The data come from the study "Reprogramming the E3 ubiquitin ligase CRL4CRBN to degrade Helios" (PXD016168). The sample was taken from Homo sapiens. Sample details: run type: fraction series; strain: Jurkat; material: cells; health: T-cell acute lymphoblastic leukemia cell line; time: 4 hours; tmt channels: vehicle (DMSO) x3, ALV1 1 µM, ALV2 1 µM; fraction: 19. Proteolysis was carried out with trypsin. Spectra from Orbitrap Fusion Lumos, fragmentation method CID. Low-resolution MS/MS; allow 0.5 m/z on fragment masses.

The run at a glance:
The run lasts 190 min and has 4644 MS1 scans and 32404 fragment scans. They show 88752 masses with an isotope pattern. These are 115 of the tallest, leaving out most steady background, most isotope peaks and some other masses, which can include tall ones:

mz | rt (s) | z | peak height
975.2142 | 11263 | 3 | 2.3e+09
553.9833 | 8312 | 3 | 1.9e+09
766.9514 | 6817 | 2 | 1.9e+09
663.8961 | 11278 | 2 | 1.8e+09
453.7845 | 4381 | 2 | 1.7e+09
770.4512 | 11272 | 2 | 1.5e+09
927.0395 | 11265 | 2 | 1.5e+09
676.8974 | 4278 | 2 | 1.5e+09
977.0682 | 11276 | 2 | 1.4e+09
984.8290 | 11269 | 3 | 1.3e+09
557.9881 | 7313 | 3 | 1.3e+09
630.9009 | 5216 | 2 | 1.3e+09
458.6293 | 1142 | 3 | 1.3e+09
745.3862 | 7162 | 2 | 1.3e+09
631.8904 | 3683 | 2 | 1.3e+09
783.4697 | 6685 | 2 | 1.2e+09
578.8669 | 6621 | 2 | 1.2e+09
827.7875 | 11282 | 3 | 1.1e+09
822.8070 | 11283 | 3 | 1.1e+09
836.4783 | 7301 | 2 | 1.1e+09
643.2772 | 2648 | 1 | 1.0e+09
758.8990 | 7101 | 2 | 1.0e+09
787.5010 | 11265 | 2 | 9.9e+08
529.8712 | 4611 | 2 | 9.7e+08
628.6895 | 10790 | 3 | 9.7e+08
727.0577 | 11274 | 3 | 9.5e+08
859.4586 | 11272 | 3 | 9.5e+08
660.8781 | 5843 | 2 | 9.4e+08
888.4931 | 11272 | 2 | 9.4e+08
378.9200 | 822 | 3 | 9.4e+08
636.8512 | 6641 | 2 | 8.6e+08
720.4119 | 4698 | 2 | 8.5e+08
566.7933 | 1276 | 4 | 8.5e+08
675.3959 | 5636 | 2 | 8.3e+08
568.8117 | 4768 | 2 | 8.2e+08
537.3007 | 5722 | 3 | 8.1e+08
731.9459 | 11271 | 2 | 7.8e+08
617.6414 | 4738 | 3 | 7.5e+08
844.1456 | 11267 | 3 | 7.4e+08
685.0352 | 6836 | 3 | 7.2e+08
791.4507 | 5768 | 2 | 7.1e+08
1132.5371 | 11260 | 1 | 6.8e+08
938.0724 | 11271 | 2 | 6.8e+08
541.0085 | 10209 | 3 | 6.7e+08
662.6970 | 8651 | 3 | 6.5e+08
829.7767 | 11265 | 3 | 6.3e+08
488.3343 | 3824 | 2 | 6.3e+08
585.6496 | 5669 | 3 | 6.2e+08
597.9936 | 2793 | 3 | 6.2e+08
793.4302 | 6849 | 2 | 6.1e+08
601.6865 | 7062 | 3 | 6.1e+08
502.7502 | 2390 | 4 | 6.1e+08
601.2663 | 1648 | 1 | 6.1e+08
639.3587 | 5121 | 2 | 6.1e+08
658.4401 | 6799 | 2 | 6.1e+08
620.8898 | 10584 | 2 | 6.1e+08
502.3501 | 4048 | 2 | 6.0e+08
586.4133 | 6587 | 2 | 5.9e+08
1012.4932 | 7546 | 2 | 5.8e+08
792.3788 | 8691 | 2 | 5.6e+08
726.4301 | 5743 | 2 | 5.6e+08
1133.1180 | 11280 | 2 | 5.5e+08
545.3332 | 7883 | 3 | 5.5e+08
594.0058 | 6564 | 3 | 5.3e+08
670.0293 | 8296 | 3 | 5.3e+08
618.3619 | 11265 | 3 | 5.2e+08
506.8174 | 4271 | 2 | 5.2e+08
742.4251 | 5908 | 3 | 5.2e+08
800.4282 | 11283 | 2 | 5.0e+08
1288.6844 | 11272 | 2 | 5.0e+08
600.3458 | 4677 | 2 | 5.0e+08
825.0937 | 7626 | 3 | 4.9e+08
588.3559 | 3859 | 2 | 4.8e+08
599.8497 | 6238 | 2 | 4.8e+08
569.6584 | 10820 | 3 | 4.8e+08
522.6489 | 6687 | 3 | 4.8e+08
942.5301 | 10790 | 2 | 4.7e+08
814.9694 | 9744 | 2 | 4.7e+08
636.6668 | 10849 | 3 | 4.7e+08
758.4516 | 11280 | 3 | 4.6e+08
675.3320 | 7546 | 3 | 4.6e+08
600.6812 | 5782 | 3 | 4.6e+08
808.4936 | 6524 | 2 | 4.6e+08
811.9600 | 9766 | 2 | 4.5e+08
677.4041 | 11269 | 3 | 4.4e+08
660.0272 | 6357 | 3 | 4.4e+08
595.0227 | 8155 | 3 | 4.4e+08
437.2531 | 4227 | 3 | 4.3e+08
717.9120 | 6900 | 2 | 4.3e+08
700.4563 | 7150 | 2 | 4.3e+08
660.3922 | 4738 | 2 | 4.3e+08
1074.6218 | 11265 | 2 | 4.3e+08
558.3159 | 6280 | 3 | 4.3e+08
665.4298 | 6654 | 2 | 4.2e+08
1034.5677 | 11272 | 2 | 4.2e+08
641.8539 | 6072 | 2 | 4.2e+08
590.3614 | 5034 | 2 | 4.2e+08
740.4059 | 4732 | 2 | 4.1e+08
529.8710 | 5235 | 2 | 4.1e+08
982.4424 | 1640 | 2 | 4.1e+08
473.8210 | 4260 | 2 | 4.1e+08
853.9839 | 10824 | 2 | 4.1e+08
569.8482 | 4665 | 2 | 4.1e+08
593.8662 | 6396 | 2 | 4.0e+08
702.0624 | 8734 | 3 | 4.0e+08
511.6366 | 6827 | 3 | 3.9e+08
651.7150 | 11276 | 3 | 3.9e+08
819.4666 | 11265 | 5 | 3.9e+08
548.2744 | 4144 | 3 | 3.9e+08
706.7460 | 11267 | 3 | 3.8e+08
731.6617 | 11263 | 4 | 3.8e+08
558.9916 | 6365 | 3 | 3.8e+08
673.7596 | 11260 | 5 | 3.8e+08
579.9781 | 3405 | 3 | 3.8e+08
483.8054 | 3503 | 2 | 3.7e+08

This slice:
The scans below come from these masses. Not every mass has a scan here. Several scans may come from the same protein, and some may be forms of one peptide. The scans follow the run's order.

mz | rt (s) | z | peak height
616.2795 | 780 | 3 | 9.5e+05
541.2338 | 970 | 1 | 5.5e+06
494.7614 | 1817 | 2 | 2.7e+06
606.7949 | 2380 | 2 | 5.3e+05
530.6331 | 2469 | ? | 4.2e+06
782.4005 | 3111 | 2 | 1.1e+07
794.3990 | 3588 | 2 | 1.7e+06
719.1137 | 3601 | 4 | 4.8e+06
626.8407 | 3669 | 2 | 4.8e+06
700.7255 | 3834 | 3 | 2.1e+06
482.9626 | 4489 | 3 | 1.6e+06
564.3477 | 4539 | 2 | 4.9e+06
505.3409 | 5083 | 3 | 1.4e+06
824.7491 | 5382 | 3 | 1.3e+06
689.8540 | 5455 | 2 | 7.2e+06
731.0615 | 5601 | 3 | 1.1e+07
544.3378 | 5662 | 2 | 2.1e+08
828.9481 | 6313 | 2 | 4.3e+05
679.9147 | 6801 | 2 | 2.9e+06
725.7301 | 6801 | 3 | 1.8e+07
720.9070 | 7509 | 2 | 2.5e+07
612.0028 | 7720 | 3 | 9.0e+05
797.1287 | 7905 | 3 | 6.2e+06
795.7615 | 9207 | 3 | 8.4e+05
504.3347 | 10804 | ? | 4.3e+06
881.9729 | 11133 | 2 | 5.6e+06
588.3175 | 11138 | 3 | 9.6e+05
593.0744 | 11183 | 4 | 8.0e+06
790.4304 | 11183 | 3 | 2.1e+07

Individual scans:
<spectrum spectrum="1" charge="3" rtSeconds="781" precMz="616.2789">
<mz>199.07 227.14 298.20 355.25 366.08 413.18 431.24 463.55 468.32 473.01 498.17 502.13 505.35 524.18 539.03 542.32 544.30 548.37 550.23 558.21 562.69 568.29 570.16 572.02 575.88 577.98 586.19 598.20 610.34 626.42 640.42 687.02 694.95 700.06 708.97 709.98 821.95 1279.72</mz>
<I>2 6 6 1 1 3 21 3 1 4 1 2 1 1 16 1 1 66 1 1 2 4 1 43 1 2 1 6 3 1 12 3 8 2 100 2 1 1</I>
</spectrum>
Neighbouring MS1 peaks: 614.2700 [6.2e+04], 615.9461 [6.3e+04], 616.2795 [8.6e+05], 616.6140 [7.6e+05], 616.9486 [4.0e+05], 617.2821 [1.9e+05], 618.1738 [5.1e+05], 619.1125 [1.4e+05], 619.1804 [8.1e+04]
Identified fragments:
y4: 431.24
y5 +H: 568.29
b8: 1279.72
b8²⁺: 640.42
b9²⁺ +H: 708.97
b9³⁺: 473.01
b11³⁺ +PE: 548.37
b12³⁺ +A: 572.02
b9-H2O²⁺: 700.06
precursor-H2O³⁺: 610.34
Possible sequences:
1) [TMT6plex]-YC[Carbamidomethyl]RPESQEHPEAD (prob. 99%)
Protein: Isoform Del-701 of Signal transducer and activator of transcription 3 (STAT3, P40763-2) (or a close relative)

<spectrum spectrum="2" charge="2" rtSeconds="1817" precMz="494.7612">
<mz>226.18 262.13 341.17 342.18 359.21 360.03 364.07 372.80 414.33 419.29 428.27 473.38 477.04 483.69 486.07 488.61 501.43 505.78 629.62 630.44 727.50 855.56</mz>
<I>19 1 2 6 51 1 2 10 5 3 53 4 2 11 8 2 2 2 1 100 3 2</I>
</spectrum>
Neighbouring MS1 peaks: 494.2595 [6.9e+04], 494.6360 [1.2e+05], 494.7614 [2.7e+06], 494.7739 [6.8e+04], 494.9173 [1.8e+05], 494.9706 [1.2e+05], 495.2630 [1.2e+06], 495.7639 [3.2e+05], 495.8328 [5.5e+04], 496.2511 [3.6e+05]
Identified fragments:
y2 +QD: 262.13
y3 +P: 359.21
b2 +[TMT6plex]-LA: 414.33
b3 +S: 501.43
b4 +E: 630.44
b5 +P: 727.50
b6 +Q: 855.56
y3-H2O: 341.17
y3-NH3: 342.18
a3: 473.38
precursor-H2O²⁺: 486.07
y3 M+1: 360.03
Possible sequences:
1) [TMT6plex]-LASEPQD (prob. 90%)
2) [TMT6plex]-IASEPQD (prob. 10%)
I/L variants: identical fragment masses.
Protein: Mitotic-spindle organizing protein 2A (MZT2A, Q6P582) (or a close relative)

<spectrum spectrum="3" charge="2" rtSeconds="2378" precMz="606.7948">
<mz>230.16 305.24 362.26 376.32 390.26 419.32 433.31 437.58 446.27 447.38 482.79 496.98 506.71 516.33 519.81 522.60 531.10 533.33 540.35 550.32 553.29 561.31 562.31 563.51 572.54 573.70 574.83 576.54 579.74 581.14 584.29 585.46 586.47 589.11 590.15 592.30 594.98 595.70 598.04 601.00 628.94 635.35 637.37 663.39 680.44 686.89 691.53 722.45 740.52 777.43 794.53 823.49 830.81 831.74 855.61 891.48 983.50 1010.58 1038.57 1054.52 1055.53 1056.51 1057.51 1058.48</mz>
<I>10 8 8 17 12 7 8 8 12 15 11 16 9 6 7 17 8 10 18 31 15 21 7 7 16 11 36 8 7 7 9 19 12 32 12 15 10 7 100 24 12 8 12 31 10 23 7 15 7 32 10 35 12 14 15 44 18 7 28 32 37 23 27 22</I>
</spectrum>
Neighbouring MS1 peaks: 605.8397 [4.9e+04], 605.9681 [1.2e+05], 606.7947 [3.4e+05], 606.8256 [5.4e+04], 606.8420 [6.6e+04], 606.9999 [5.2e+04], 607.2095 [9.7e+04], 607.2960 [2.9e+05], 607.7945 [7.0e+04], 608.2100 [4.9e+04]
Identified fragments:
y6: 823.49
b1 +[TMT6plex]-C[Carbamidomethyl]: 390.26
b4 +C[Carbamidomethyl]LN: 777.43
b5 +N: 891.48
b6 +F: 1038.57
y2-NH3: 305.24
y3-NH3: 419.32
y4-NH3: 533.33
a1: 362.26
a3: 635.35
a6: 1010.58
y4 or b2: 550.32
y5 or b3: 663.39
precursor-H2O²⁺: 598.04
Possible sequences:
1) [TMT6plex]-C[Carbamidomethyl]C[Carbamidomethyl]LNNFR (prob. 99%)
Protein: RNA-binding protein 5 (RBM5, P52756)

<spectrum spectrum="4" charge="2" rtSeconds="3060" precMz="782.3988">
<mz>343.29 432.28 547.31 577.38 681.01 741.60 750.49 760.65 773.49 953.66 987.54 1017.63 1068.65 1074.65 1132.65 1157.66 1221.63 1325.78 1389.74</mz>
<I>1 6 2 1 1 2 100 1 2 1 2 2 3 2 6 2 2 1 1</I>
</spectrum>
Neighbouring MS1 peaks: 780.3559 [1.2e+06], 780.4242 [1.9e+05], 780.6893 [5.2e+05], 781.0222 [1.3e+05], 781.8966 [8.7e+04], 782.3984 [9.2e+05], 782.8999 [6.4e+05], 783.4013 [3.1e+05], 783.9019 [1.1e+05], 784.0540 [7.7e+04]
Identified fragments: nothing assigned
Possible sequences: no confident match

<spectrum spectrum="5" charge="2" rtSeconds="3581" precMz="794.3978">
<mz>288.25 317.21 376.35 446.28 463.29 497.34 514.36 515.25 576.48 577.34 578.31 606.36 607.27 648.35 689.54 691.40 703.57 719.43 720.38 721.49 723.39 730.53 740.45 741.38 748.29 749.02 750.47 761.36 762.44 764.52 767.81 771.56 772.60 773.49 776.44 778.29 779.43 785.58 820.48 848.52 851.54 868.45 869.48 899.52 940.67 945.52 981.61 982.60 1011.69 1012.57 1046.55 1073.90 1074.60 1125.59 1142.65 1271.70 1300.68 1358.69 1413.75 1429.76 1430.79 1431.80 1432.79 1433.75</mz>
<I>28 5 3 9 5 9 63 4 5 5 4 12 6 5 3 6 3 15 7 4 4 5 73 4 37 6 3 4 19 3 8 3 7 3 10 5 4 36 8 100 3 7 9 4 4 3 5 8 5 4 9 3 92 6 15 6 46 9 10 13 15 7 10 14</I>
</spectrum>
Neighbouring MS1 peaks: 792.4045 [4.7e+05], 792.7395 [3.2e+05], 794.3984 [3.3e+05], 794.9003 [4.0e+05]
Identified fragments:
y2 +LR: 288.25
y4 +PE: 514.36
y6 +PE: 740.45
y7 +E: 869.48
y8 +L: 982.60
y9 +C[Carbamidomethyl]: 1142.65
y10 +E: 1271.70
b1 +[TMT6plex]-S: 317.21
b2 +E: 446.28
b3 +C[Carbamidomethyl]: 606.36
b4 +L: 719.43
b5 +E: 848.52
b6 +P: 945.52
b7 +E: 1074.60
b9 +PE: 1300.68
b10 +L: 1413.75
y4-NH3: 497.34
y6-NH3: 723.39
y7-H2O: 851.54
y9-NH3: 1125.59
a4: 691.40
a5: 820.48
a7: 1046.55
precursor-H2O²⁺: 785.58
y4 M+1: 515.25
b4 M+1: 720.38
y6 M+1: 741.38
Possible sequences:
1) [TMT6plex]-SEC[Carbamidomethyl]LEPEPELR (prob. 99%)
Protein: BEN domain-containing protein 5 (BEND5, Q7L4P6)

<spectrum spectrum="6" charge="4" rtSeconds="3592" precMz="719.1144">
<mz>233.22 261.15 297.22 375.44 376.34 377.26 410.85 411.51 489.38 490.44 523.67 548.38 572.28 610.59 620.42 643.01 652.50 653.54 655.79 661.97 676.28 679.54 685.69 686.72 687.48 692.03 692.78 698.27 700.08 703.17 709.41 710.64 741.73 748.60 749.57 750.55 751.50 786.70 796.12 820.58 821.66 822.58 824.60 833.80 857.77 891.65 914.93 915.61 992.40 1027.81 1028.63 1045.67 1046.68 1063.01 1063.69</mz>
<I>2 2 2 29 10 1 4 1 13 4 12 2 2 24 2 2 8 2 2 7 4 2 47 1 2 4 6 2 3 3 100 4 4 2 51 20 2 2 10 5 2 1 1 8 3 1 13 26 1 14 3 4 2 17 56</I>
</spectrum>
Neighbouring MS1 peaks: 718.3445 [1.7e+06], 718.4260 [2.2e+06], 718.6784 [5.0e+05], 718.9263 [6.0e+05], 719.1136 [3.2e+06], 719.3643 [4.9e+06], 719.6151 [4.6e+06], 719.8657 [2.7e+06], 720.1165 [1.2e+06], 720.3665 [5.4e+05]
Identified fragments:
y1 +K[TMT6plex]: 376.34
y2 +L: 489.38
y3 +Y: 652.50
y4 +P: 749.57
y4²⁺: 375.44
y5 +A: 820.58
y5²⁺: 410.85
y6 +A: 891.65
y8 +PG: 1045.67
y8²⁺: 523.67
b3 +[TMT6plex]-YC[Carbamidomethyl]R: 709.41
b13²⁺: 914.93
b13³⁺: 610.59
b16²⁺ +PGA: 1027.81
b16³⁺: 685.69
b17²⁺ +A: 1063.01
b19³⁺ +PY: 796.12
b20³⁺ +L: 833.80
y1 M+1: 377.26
y2 M+1: 490.44
y3 M+1: 653.54
y4 M+1: 750.55
y5 M+1: 821.66
y8 M+1: 1046.68
Possible sequences:
1) [TMT6plex]-YC[Carbamidomethyl]RPESQEHPEADPGAAPYLK[TMT6plex] (prob. 99%)
Protein: Isoform Del-701 of Signal transducer and activator of transcription 3 (STAT3, P40763-2)

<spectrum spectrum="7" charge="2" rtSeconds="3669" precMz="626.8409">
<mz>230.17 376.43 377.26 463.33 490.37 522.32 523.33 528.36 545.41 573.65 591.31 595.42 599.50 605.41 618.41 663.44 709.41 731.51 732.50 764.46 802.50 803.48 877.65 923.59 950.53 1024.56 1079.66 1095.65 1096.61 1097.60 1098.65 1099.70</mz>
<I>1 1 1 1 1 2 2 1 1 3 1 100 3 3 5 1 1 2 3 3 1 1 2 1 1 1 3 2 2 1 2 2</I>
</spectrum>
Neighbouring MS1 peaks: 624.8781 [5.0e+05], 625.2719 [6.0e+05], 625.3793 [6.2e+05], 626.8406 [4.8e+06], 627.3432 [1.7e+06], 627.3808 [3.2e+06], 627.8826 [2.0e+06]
Identified fragments: nothing assigned
Possible sequences:
1) [TMT6plex]-TTIGEAFER (prob. 90%)
Protein: E3 ubiquitin-protein ligase TRIM62 (TRIM62, Q9BVG3)

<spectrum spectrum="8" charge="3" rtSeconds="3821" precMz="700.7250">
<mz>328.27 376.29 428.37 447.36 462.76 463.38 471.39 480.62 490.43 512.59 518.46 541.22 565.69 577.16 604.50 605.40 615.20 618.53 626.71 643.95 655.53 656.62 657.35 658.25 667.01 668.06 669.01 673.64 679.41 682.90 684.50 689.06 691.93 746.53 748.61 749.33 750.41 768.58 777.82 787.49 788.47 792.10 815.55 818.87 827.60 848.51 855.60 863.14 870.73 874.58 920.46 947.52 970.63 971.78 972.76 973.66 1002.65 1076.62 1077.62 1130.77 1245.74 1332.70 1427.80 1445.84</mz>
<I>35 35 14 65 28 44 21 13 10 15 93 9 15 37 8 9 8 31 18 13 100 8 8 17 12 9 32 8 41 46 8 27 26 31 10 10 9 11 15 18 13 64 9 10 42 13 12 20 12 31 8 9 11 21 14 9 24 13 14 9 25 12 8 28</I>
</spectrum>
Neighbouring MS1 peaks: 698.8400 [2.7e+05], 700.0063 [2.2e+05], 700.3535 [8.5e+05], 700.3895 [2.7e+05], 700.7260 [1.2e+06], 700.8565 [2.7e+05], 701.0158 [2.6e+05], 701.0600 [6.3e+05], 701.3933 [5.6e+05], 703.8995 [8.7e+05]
Identified fragments:
y1 +K[TMT6plex]: 376.29
y2 +A: 447.36
y3 +A: 518.46
y4 +H: 655.53
y4²⁺: 328.27
y5 +I: 768.58
y6 +S: 855.60
y6²⁺: 428.37
y7 +N[Deamidated]: 970.63
y12²⁺: 815.55
b2 +[TMT6plex]-LQ: 471.39
b3 +F: 618.53
b4 +Q: 746.53
b5 +Q: 874.58
b6 +Q: 1002.65
b7 +Q: 1130.77
b8 +N[Deamidated]: 1245.74
b9 +S: 1332.70
b9²⁺: 667.01
b10 +I: 1445.84
b11²⁺ +H: 792.10
b12²⁺ +A: 827.60
b13²⁺ +A: 863.14
y13-H2O²⁺: 870.73
b10-H2O: 1427.80
y4 M+1: 656.62
Possible sequences:
1) [TMT6plex]-LQFQQQQN[Deamidated]SIHAAK[TMT6plex] (prob. 98%)
Protein: Zinc finger CCCH domain-containing protein 14 (ZC3H14, Q6PJT7)

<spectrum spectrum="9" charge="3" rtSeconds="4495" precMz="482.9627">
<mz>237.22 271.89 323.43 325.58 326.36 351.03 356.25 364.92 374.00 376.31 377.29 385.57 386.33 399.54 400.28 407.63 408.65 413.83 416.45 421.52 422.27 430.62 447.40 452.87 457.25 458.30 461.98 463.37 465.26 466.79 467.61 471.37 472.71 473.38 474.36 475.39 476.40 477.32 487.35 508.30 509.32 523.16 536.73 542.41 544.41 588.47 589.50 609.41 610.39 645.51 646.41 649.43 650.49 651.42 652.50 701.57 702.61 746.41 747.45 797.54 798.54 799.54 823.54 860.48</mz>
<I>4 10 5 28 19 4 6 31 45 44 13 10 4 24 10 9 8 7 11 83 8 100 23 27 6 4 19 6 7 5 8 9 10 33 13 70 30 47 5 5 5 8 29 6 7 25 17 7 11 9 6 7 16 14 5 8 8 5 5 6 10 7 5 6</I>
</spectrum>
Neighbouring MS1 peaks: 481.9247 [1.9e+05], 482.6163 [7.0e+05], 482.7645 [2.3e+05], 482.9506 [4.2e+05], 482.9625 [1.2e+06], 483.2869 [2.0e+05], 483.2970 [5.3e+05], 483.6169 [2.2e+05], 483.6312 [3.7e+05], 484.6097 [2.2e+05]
Identified fragments:
y1 +K[TMT6plex]: 376.31
y2 +V: 475.39
y3 +I: 588.47
y4 +L: 701.57
b3 +[TMT6plex]-DHY: 645.51
b4 +T: 746.41
b4²⁺: 374.00
b5²⁺ +L: 430.62
b7²⁺ +IV: 536.73
b4-H2O²⁺: 364.92
b5-H2O²⁺: 421.52
precursor-H2O³⁺: 477.32
y1 M+1: 377.29
y2 M+1: 476.40
Possible sequences:
1) [TMT6plex]-DHYTLIVK[TMT6plex] (prob. 95%)
Protein: Protocadherin Fat 1 (FAT1, Q14517)

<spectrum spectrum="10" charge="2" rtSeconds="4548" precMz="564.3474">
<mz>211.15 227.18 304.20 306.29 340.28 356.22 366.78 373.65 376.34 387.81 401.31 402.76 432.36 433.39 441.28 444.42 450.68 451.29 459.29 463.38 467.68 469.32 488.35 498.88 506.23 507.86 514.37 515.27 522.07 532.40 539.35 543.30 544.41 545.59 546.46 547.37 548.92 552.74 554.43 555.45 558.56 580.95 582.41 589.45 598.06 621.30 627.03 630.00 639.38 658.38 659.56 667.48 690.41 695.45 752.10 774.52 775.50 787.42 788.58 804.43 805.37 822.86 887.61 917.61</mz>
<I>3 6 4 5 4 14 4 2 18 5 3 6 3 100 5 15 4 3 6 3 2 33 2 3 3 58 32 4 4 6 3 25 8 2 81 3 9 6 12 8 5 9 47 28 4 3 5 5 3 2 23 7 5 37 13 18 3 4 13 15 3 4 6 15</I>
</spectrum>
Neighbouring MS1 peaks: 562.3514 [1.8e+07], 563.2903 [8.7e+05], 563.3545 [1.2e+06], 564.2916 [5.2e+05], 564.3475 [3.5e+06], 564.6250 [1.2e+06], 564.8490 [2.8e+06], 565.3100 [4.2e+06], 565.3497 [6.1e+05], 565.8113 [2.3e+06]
Identified fragments:
y1 +K[TMT6plex]: 376.34
y2 +G: 433.39
y3 +L: 546.46
y4 +I: 659.56
y5 +E: 788.58
y6 +E: 917.61
y7²⁺ +P: 507.86
b2 +IP: 211.15
b3 +E: 340.28
b4 +E: 469.32
b5 +I: 582.41
b6 +L: 695.45
b4-H2O: 451.29
a4: 441.28
a5: 554.43
a6: 667.48
y3 M+1: 547.37
Possible sequences:
1) IPEEILGK[TMT6plex] (prob. 99%)
Protein: Dual specificity mitogen-activated protein kinase kinase 4 (MAP2K4, P45985) (or a close relative)

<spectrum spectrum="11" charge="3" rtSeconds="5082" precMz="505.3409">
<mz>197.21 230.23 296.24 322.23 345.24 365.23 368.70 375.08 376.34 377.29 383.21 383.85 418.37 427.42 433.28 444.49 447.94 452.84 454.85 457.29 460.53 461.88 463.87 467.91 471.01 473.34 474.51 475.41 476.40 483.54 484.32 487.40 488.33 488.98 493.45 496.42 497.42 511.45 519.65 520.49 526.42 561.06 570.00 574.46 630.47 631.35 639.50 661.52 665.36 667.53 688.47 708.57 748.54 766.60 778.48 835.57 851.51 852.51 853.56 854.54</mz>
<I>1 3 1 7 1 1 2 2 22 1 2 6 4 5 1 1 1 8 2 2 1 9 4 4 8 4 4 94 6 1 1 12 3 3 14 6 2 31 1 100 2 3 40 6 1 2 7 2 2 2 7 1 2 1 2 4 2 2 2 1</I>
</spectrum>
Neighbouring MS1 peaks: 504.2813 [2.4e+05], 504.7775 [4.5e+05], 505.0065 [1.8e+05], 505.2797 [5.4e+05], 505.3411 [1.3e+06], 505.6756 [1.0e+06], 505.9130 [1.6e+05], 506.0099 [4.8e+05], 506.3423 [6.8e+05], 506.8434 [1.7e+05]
Identified fragments:
y1 +K[TMT6plex]: 376.34
y2 +V: 475.41
y3 +V: 574.46
b5²⁺: 383.85
b6²⁺ +S: 427.42
b7²⁺ +S: 471.01
b8²⁺ +V: 520.49
b9²⁺ +V: 570.00
b6-H2O: 835.57
b7-H2O²⁺: 461.88
b8-H2O²⁺: 511.45
y1 M+1: 377.29
y2 M+1: 476.40
Possible sequences:
1) K[TMT6plex]LPVVSSVVK[TMT6plex] (prob. 75%)
2) [TMT6plex]-KLPVVSSVVK[TMT6plex] (prob. 20%)
The site of the modification is ambiguous.
Protein: Zinc finger CCCH domain-containing protein 14 (ZC3H14, Q6PJT7)

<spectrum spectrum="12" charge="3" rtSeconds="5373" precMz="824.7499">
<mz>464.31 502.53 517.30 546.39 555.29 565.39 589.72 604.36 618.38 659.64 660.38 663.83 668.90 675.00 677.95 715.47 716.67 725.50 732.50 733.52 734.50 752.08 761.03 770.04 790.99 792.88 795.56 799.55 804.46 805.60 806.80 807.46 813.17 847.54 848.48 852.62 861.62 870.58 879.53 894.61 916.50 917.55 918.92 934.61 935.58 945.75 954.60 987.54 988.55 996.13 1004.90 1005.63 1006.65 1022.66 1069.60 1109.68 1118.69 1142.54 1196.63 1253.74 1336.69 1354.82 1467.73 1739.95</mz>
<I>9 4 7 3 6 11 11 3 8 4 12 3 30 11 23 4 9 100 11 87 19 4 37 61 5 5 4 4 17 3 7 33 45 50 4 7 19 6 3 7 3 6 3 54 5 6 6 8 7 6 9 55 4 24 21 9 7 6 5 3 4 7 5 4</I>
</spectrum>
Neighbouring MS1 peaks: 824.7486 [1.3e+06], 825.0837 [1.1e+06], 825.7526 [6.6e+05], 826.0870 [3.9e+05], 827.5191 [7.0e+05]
Identified fragments:
y3 +FQR[Methyl]: 464.31
y4 +T: 565.39
y6 +PA: 733.52
y7 +N: 847.54
y8 +S: 934.61
y9 +A: 1005.63
y10 +L: 1118.69
b4: 502.53
b6 +SA: 660.38
b7 +F: 807.46
b8 +S: 894.61
b9 +Q: 1022.66
b10 +S: 1109.68
b11 +S: 1196.63
b12 +G: 1253.74
b13 +T: 1354.82
b13²⁺: 677.95
b14 +L: 1467.73
b15²⁺ +A: 770.04
b16²⁺ +S: 813.17
b17 +N: 1739.95
b17²⁺: 870.58
b19²⁺ +PA: 954.60
b20²⁺ +T: 1004.90
y6-H2O: 715.47
y8-H2O: 916.50
y8-NH3: 917.55
y9-H2O: 987.54
b13-H2O: 1336.69
b13-H2O²⁺: 668.90
b14-H2O²⁺: 725.50
b15-H2O²⁺: 761.03
b16-H2O²⁺: 804.46
b17-H2O²⁺: 861.62
b19-H2O²⁺: 945.75
b20-H2O²⁺: 996.13
b21-H2O²⁺: 1069.60
b12-H2O²⁺ or y5-H2O: 618.38
y7 M+1: 848.48
y8 M+1: 935.58
y9 M+1: 1006.65
Possible sequences:
1) [TMT6plex]-GAGSSAFSQSSGTLASNPATFQR[Methyl] (prob. 90%)
Protein: Decreased expression in renal and prostate cancer protein (DERPC, P0CG12)

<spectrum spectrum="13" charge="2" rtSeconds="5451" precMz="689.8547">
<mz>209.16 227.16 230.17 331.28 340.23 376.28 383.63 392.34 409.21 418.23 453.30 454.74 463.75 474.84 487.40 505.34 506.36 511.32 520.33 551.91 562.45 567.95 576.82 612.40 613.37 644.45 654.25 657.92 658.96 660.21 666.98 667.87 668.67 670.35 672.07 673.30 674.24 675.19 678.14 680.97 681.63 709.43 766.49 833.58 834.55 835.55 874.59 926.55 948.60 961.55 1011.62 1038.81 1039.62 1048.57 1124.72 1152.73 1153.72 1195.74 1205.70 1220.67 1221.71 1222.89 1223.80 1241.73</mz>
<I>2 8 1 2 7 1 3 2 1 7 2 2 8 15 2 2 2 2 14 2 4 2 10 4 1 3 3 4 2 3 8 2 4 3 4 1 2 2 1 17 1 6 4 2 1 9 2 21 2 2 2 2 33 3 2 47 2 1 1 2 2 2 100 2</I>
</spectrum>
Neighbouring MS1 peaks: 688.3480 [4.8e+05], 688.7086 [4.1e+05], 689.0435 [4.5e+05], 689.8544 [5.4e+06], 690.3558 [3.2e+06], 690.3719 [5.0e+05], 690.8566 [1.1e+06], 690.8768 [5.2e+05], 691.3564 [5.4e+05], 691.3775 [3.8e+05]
Identified fragments:
y2 +AH: 227.16
y3 +L: 340.23
y6 +GC[Carbamidomethyl]I: 670.35
y10: 1048.57
b2 +[TMT6plex]-TS: 418.23
b3 +S: 505.34
b4 +G: 562.45
b5 +F: 709.43
b6 +G: 766.49
b7 +C[Carbamidomethyl]: 926.55
b8 +I: 1039.62
b9 +L: 1152.73
b10 +A: 1223.80
b3-H2O: 487.40
a8: 1011.62
precursor-H2O²⁺: 680.97
b9 M+1: 1153.72
Possible sequences:
1) [TMT6plex]-TSSGFGC[Carbamidomethyl]ILAH (prob. 99%)
Protein: Helicase ARIP4 (RAD54L2, Q9Y4B4)

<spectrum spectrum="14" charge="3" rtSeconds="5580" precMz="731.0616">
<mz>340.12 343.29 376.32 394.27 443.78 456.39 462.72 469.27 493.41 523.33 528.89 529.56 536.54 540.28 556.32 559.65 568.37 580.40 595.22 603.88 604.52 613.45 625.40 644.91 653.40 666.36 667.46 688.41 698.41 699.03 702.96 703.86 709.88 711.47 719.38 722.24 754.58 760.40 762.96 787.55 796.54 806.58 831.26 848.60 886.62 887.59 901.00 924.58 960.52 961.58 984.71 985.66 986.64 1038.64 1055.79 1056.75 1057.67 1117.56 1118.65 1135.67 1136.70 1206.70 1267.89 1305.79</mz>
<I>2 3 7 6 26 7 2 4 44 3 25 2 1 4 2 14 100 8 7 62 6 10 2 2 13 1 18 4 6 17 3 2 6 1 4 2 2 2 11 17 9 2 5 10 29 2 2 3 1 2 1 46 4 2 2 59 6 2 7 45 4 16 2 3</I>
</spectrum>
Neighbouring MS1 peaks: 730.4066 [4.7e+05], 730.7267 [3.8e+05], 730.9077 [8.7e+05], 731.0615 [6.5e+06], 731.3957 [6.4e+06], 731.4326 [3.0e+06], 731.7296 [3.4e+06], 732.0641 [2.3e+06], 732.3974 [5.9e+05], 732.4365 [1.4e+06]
Identified fragments:
y1 +K[TMT6plex]: 376.32
y2 +M[Oxidation]: 523.33
y3 +G: 580.40
y4 +S: 667.46
y5 +E: 796.54
y6 +Q: 924.58
y7 +N: 1038.64
y8 +P: 1135.67
y8²⁺: 568.37
y9 +A: 1206.70
y9²⁺: 603.88
y10 +V: 1305.79
y10²⁺: 653.40
y11²⁺ +V: 702.96
b1 +[TMT6plex]-L: 343.29
b4 +SEE: 688.41
b5 +V: 787.55
b6 +V: 886.62
b6²⁺: 443.78
b7 +V: 985.66
b7²⁺: 493.41
b8 +A: 1056.75
b8²⁺: 528.89
b10 +PN: 1267.89
b11²⁺ +Q: 698.41
b12²⁺ +E: 762.96
y8-NH3: 1118.65
b6 M+1: 887.59
b7 M+1: 986.64
b8 M+1: 1057.67
y8 M+1: 1136.70
Possible sequences:
1) [TMT6plex]-LSEEVVVAPNQESGM[Oxidation]K[TMT6plex] (prob. 99%)
Protein: Zinc finger CCCH domain-containing protein 14 (ZC3H14, Q6PJT7)

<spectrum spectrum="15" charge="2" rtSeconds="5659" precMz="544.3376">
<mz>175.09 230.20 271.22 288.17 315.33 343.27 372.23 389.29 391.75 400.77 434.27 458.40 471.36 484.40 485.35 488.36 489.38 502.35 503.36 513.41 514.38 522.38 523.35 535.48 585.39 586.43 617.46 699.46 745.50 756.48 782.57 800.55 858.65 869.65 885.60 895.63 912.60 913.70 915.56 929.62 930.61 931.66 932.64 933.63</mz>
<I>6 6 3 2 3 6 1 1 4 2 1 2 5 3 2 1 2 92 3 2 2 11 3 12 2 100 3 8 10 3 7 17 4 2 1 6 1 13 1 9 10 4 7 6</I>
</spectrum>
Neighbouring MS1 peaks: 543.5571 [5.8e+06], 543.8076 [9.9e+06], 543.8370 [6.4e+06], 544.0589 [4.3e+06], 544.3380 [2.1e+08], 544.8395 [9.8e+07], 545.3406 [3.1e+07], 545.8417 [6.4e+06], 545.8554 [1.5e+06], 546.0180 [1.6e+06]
Identified fragments:
y1 +R: 175.09
y3 +TL: 389.29
y4 +L: 502.35
y5 +D: 617.46
y6 +Q: 745.50
b1 +[TMT6plex]-L: 343.27
b2 +Q: 471.36
b3 +D: 586.43
b4 +L: 699.46
b5 +T: 800.55
b6 +L: 913.70
y2-NH3: 271.22
y4-H2O: 484.40
b5-H2O: 782.57
b6-H2O: 895.63
a1: 315.33
precursor-H2O²⁺: 535.48
y4 M+1: 503.36
Possible sequences:
1) [TMT6plex]-LQDLTLR (prob. 99%)
Protein: Hypoxia up-regulated protein 1 (HYOU1, Q9Y4L1) (or a close relative)

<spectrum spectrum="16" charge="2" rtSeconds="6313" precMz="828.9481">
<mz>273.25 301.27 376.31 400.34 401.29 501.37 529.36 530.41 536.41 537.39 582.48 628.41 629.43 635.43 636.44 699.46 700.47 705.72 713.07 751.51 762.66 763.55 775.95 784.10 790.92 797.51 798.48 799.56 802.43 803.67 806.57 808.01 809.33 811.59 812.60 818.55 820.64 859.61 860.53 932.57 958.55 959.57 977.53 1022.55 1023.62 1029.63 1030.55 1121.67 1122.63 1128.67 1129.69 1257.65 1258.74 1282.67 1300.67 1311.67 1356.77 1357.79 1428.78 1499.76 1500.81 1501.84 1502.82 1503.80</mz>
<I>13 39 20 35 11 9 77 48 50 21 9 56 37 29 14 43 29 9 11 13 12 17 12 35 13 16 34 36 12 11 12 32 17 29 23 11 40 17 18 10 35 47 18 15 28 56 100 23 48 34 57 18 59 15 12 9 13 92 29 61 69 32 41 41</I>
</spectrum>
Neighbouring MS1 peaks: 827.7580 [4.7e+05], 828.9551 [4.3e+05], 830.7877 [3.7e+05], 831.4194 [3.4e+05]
Identified fragments:
y1 +K[TMT6plex]: 376.31
y2 +C[Carbamidomethyl]: 536.41
y3 +V: 635.43
y4 +Y: 798.48
y5 +C[Carbamidomethyl]: 958.55
y6 +A: 1029.63
y7 +V: 1128.67
y8 +E: 1257.65
y9 +V: 1356.77
b1 +[TMT6plex]-A: 301.27
b2 +V: 400.34
b3 +E: 529.36
b4 +V: 628.41
b5 +A: 699.46
b6 +C[Carbamidomethyl]: 859.61
b7 +Y: 1022.55
b8 +V: 1121.67
a1: 273.25
a3: 501.37
b2 M+1: 401.29
y2 M+1: 537.39
y3 M+1: 636.44
Possible sequences:
1) [TMT6plex]-AVEVAC[Carbamidomethyl]YVC[Carbamidomethyl]K[TMT6plex] (prob. 99%)
Protein: Dual specificity mitogen-activated protein kinase kinase 4 (MAP2K4, P45985)

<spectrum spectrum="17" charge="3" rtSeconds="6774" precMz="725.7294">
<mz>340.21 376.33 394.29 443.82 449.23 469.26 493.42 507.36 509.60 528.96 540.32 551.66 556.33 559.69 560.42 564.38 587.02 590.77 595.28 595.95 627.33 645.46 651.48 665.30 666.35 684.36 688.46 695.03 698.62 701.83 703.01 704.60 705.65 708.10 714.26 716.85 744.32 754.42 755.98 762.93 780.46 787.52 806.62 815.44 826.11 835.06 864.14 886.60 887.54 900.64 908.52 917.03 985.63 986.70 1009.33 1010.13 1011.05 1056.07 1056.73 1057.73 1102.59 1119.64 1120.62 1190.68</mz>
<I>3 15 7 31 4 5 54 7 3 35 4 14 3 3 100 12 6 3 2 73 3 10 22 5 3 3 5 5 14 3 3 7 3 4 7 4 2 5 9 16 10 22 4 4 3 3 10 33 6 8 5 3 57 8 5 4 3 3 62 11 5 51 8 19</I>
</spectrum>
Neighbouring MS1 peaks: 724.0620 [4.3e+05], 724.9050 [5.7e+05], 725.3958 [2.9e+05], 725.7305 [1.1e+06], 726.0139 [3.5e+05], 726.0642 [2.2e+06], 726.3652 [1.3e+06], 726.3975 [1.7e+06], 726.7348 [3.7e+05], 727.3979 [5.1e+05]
Against scan 14, the neutral mass is about 16.00 Da lighter. Recurring here: scan 14's b6²⁺, b7, b7²⁺, b8, b8²⁺, b11²⁺, b12²⁺ and y1. Shifted by that mass: scan 14's y2 to 507.36, y3 to 564.38, y4 to 651.48, y5 to 780.46, y6 to 908.52.
Identified fragments:
y1 +K[TMT6plex]: 376.33
y2 +M: 507.36
y3 +G: 564.38
y4 +S: 651.48
y5 +E: 780.46
y6 +Q: 908.52
y8 +PN: 1119.64
y8²⁺: 560.42
y9 +A: 1190.68
y9²⁺: 595.95
y10²⁺ +V: 645.46
y11²⁺ +V: 695.03
y15²⁺: 917.03
b4: 688.46
b5 +V: 787.52
b6 +V: 886.60
b6²⁺: 443.82
b7 +V: 985.63
b7²⁺: 493.42
b8 +A: 1056.73
b8²⁺: 528.96
b11²⁺ +PNQ: 698.62
b12²⁺ +E: 762.93
b13²⁺ +S: 806.62
b14²⁺ +G: 835.06
b15²⁺ +M: 900.64
y8-NH3: 1102.59
b6 M+1: 887.54
b7 M+1: 986.70
b8 M+1: 1057.73
y8 M+1: 1120.62
Possible sequences:
1) [TMT6plex]-LSEEVVVAPNQESGMK[TMT6plex] (prob. 99%)
Protein: Zinc finger CCCH domain-containing protein 14 (ZC3H14, Q6PJT7)

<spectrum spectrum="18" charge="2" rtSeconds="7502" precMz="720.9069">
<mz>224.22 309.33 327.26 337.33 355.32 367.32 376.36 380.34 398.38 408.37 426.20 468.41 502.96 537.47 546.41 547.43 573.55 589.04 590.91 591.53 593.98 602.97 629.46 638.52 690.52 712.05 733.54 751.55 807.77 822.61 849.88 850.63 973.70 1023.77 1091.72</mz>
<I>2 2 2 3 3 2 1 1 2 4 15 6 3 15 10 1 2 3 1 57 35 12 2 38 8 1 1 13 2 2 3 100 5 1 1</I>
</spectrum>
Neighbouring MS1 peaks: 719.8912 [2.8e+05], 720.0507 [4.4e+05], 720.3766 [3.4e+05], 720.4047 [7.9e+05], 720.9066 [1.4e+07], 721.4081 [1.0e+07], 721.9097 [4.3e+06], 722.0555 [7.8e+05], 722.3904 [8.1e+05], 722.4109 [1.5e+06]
Identified fragments:
y6: 591.53
y7 +V: 690.52
y10 +PSV: 973.70
b2 +[TMT6plex]-TH: 468.41
b5 +PSV: 751.55
b6 +V: 850.63
b6²⁺: 426.20
b8²⁺ +PG: 502.96
b9 +S: 1091.72
b9²⁺: 546.41
b10²⁺ +I: 602.97
b11²⁺ +A: 638.52
b5-H2O: 733.54
b10-H2O²⁺: 593.98
a3: 537.47
a6: 822.61
Possible sequences:
1) [TMT6plex]-THPSVVPGSIAF (prob. 98%)
Protein: Vesicle-fusing ATPase (NSF, P46459)

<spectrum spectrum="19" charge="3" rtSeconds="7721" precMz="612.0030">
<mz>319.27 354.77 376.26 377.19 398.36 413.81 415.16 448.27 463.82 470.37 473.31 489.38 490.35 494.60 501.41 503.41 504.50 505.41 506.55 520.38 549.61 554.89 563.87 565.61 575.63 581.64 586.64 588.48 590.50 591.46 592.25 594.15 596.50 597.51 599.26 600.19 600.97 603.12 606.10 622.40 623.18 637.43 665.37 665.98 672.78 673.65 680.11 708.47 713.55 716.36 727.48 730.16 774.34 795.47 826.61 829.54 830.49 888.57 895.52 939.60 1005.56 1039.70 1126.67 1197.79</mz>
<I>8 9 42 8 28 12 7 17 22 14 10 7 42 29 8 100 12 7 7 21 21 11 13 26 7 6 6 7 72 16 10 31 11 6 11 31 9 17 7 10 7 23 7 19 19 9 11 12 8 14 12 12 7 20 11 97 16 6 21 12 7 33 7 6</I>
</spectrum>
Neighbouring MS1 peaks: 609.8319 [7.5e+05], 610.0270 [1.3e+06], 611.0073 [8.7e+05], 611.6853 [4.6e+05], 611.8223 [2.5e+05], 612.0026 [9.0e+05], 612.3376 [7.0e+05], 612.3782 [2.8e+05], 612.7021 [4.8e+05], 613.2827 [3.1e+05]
Identified fragments:
y1 +K[TMT6plex]: 376.26
y2 +N: 490.35
y3 +M[Oxidation]: 637.43
y3²⁺: 319.27
y4 +A: 708.47
y4²⁺: 354.77
y5 +S: 795.47
y5²⁺: 398.36
y7 +PI: 1005.56
y7²⁺: 503.41
b2 +[TMT6plex]-QN[Deamidated]: 473.31
b4 +GW: 716.36
b5 +L: 829.54
b6²⁺ +P: 463.82
b7 +I: 1039.70
b7²⁺: 520.38
b8 +S: 1126.67
b8²⁺: 563.87
b9 +A: 1197.79
b9²⁺: 599.26
b8-H2O²⁺: 554.89
b9-H2O²⁺: 590.50
b11²⁺ or y11-H2O²⁺: 730.16
precursor-H2O³⁺: 606.10
y1 M+1: 377.19
b5 M+1: 830.49
Possible sequences:
1) [TMT6plex]-QN[Deamidated]GWLPISAM[Oxidation]NK[TMT6plex] (prob. 70%)
2) [TMT6plex]-Q[Deamidated]NGWLPISAM[Oxidation]NK[TMT6plex] (prob. 30%)
The site of the modification is ambiguous.
Protein: NADH dehydrogenase [ubiquinone] flavoprotein 2, mitochondrial (NDUFV2, P19404)

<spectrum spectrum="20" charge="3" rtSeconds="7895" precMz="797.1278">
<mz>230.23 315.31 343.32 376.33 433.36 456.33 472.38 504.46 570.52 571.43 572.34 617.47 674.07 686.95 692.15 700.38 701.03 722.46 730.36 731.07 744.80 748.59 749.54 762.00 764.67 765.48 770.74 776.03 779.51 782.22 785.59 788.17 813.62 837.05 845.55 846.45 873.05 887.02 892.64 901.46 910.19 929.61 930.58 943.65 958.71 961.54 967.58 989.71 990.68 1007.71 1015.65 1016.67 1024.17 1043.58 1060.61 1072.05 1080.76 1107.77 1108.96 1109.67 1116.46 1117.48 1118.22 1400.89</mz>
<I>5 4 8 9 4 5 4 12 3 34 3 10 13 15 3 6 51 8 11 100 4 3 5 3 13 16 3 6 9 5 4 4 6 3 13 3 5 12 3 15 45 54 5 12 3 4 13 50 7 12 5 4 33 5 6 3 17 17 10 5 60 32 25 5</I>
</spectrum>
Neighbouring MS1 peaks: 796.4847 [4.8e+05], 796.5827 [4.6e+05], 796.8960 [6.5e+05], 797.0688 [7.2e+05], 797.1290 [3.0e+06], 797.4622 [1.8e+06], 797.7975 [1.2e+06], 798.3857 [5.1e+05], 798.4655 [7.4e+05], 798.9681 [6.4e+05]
Identified fragments:
y1 +K[TMT6plex]: 376.33
y2 +Q: 504.46
y3 +L: 617.47
y4 +F: 764.67
y5 +Q: 892.64
y6 +P: 989.71
y7²⁺ +K[TMT6plex]: 674.07
y8²⁺ +N: 731.07
y10²⁺ +ND: 845.55
y11²⁺ +E: 910.19
y12²⁺ +D: 967.58
y13²⁺ +L: 1024.17
b1 +[TMT6plex]-I: 343.32
b3 +LD: 571.43
b4 +E: 700.38
b6 +ND: 929.61
b7 +N: 1043.58
b8 +K[TMT6plex]: 1400.89
b8²⁺: 701.03
b9²⁺ +P: 749.54
b10²⁺ +Q: 813.62
b11²⁺ +F: 887.02
b12²⁺ +L: 943.65
b13²⁺ +Q: 1007.71
y9-H2O²⁺: 779.51
y12-H2O²⁺: 958.71
b8-H2O²⁺: 692.15
a1: 315.31
b3 M+1: 572.34
b6 M+1: 930.58
y6 M+1: 990.68
Possible sequences:
1) [TMT6plex]-ILDENDNK[TMT6plex]PQFLQK[TMT6plex] (prob. 99%)
Protein: Protocadherin Fat 1 (FAT1, Q14517)

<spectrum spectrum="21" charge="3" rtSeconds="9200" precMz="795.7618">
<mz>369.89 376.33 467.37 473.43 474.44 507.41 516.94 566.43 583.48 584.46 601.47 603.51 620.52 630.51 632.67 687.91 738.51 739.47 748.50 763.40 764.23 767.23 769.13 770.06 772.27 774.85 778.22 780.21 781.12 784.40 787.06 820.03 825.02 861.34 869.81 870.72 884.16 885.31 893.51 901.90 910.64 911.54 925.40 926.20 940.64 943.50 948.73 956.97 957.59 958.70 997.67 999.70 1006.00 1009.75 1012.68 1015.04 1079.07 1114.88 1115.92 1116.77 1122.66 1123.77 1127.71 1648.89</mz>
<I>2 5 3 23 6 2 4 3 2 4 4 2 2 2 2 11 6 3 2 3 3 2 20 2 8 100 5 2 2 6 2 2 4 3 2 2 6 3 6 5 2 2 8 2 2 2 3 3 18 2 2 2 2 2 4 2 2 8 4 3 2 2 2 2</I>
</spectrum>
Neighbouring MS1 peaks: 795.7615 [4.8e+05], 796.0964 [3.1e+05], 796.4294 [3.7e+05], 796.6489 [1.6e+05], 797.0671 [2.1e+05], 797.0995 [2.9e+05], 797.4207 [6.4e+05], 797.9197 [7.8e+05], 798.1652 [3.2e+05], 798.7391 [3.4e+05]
Identified fragments:
y1 +K[TMT6plex]: 376.33
y2 +P: 473.43
y3 +Q: 601.47
b4: 763.40
b7 +M[Oxidation]VL: 1122.66
b13²⁺: 956.97
y3-H2O: 583.48
y3-NH3: 584.46
b8-H2O²⁺: 603.51
y2 M+1: 474.44
b7 M+1: 1123.77
Possible sequences:
1) [TMT6plex]-QLYEM[Oxidation]VLTYNFHQPK[TMT6plex] (prob. 99%)
Protein: Tripeptidyl-peptidase 2 (TPP2, P29144)

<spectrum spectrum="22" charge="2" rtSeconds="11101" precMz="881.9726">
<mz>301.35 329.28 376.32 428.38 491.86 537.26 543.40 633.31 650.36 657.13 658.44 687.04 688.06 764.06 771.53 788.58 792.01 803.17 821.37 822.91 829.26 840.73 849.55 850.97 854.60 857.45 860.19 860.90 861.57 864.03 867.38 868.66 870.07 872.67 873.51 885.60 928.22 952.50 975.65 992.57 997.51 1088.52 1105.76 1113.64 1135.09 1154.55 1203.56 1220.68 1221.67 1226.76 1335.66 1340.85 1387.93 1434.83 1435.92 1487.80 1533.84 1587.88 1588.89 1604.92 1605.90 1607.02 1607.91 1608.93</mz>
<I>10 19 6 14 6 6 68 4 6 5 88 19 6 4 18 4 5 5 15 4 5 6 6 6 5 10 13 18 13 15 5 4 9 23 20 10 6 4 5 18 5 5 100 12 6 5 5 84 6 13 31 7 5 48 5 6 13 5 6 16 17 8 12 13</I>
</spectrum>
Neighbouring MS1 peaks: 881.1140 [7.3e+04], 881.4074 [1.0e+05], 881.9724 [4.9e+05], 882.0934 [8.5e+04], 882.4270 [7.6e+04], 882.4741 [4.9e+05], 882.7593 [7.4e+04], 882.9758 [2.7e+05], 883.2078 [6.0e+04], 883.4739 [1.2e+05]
Identified fragments:
y4: 537.26
y5 +L: 650.36
y8 +NPM: 992.57
y9 +L: 1105.76
y10 +D: 1220.68
y11 +D: 1335.66
y12 +V: 1434.83
b1 +[TMT6plex]-V: 329.28
b2 +V: 428.38
b3 +D: 543.40
b4 +D: 658.44
b5 +L: 771.53
b6 +N: 885.60
b8 +PM: 1113.64
b9 +L: 1226.76
b10 +N: 1340.85
b11 +F: 1487.80
b12 +T: 1588.89
y5-NH3: 633.31
y7-NH3: 861.57
y8-NH3: 975.65
y10-NH3: 1203.56
b6-NH3: 868.66
a1: 301.35
y10 M+1: 1221.67
y12 M+1: 1435.92
Possible sequences:
1) [TMT6plex]-VVDDLNPMLNFTR (prob. 99%)
Protein: Helicase ARIP4 (RAD54L2, Q9Y4B4)

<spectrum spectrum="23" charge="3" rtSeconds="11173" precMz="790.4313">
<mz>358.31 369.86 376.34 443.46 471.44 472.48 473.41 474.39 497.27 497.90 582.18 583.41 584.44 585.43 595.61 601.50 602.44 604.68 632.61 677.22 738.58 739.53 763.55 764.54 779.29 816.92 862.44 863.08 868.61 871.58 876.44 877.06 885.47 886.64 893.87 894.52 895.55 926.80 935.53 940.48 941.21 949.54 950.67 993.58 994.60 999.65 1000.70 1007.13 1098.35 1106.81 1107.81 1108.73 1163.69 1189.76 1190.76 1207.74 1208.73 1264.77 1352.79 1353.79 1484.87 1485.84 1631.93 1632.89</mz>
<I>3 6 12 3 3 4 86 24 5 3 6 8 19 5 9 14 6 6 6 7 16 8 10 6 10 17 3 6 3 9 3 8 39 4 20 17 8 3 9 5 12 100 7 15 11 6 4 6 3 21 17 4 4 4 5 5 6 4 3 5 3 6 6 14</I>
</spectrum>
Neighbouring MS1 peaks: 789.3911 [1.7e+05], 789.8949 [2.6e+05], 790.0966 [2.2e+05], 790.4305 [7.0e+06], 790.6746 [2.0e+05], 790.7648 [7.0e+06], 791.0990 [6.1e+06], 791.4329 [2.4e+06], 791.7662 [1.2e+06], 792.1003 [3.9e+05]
Compared with scan 21, the neutral mass is about 15.99 Da lighter. Shared peaks include that scan's b4, y1, y2 and y3. Moved by the same mass: scan 21's b7 to 1106.81.
Identified fragments:
y1 +K[TMT6plex]: 376.34
y2 +P: 473.41
y3 +Q: 601.50
y4²⁺ +H: 369.86
y6 +NF: 999.65
y7²⁺ +Y: 582.18
y8²⁺ +T: 632.61
b2 +[TMT6plex]-QL: 471.44
b4 +YE: 763.55
b5 +M: 894.52
b6 +V: 993.58
b7 +L: 1106.81
b8 +T: 1207.74
b10 +YN: 1484.87
b11 +F: 1631.93
b11²⁺: 816.92
y3-H2O: 583.41
y3-NH3: 584.44
y13-H2O²⁺: 941.21
b8-H2O: 1189.76
b8-H2O²⁺: 595.61
b9-H2O: 1352.79
b9-NH3: 1353.79
y4 or y10²⁺: 738.58
y2 M+1: 474.39
y3-NH3 M+1: 585.43
y3 M+1: 602.44
b4 M+1: 764.54
b5 M+1: 895.55
b6 M+1: 994.60
y6 M+1: 1000.70
b7 M+1: 1107.81
Possible sequences:
1) [TMT6plex]-QLYEMVLTYNFHQPK[TMT6plex] (prob. 99%)
Protein: Tripeptidyl-peptidase 2 (TPP2, P29144)

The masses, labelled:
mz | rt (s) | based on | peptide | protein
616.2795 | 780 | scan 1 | [TMT6plex]-YC[Carbamidomethyl]RPESQEHPEAD | STAT3 (or a close relative)
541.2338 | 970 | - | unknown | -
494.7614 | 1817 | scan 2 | [TMT6plex]-LASEPQD | MZT2A (or a close relative)
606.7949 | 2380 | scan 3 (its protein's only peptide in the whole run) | [TMT6plex]-C[Carbamidomethyl]C[Carbamidomethyl]LNNFR | RBM5 (rests on one peptide)
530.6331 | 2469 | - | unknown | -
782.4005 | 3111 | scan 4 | unknown | -
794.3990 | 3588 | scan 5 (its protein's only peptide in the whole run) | [TMT6plex]-SEC[Carbamidomethyl]LEPEPELR | BEND5 (rests on one peptide)
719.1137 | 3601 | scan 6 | [TMT6plex]-YC[Carbamidomethyl]RPESQEHPEADPGAAPYLK[TMT6plex] | STAT3
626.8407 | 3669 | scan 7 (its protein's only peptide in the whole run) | [TMT6plex]-TTIGEAFER | TRIM62 (rests on one peptide)
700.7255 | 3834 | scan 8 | [TMT6plex]-LQFQQQQN[Deamidated]SIHAAK[TMT6plex] | ZC3H14
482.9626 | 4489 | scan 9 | [TMT6plex]-DHYTLIVK[TMT6plex] | FAT1
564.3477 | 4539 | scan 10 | IPEEILGK[TMT6plex] | MAP2K4 (or a close relative)
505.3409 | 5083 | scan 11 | K[TMT6plex]LPVVSSVVK[TMT6plex] (site uncertain) | ZC3H14
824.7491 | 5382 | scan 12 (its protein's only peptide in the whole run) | [TMT6plex]-GAGSSAFSQSSGTLASNPATFQR[Methyl] | DERPC (rests on one peptide)
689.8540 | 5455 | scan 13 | [TMT6plex]-TSSGFGC[Carbamidomethyl]ILAH | RAD54L2
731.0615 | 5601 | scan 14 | [TMT6plex]-LSEEVVVAPNQESGM[Oxidation]K[TMT6plex] | ZC3H14
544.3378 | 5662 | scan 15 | [TMT6plex]-LQDLTLR | HYOU1 (or a close relative)
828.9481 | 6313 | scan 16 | [TMT6plex]-AVEVAC[Carbamidomethyl]YVC[Carbamidomethyl]K[TMT6plex] | MAP2K4
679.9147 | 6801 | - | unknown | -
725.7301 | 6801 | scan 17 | [TMT6plex]-LSEEVVVAPNQESGMK[TMT6plex] | ZC3H14
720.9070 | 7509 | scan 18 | [TMT6plex]-THPSVVPGSIAF | NSF
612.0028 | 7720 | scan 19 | [TMT6plex]-QN[Deamidated]GWLPISAM[Oxidation]NK[TMT6plex] (site uncertain) | NDUFV2
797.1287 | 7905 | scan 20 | [TMT6plex]-ILDENDNK[TMT6plex]PQFLQK[TMT6plex] | FAT1
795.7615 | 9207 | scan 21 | [TMT6plex]-QLYEM[Oxidation]VLTYNFHQPK[TMT6plex] | TPP2
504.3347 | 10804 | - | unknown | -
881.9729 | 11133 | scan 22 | [TMT6plex]-VVDDLNPMLNFTR | RAD54L2
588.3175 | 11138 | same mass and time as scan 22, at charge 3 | [TMT6plex]-VVDDLNPMLNFTR | RAD54L2
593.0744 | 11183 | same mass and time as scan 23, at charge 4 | [TMT6plex]-QLYEMVLTYNFHQPK[TMT6plex] | TPP2
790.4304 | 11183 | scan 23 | [TMT6plex]-QLYEMVLTYNFHQPK[TMT6plex] | TPP2

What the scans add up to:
- Scans 1 and 6: 2 peptides of Isoform Del-701 of Signal transducer and activator of transcription 3 (STAT3, P40763-2). These scans cover residues 686-706 of its 769 residues. 1 of the peptides could also come from a close relative.
- Scans 8, 11, 14 and 17: 3 peptides of Zinc finger CCCH domain-containing protein 14 (ZC3H14, Q6PJT7). These scans cover residues 232-245, 295-304 and 474-489 of its 736 residues.
- Scans 9 and 20: 2 peptides of Protocadherin Fat 1 (FAT1, Q14517). These scans cover residues 114-121 and 1235-1248 of its 4588 residues.
- Scans 10 and 16: 2 peptides of Dual specificity mitogen-activated protein kinase kinase 4 (MAP2K4, P45985). These scans cover residues 200-207 and 374-383 of its 399 residues. 1 of the peptides could also come from a close relative.
- Scans 13 and 22: 2 peptides of Helicase ARIP4 (RAD54L2, Q9Y4B4). These scans cover residues 295-305 and 888-900 of its 1467 residues.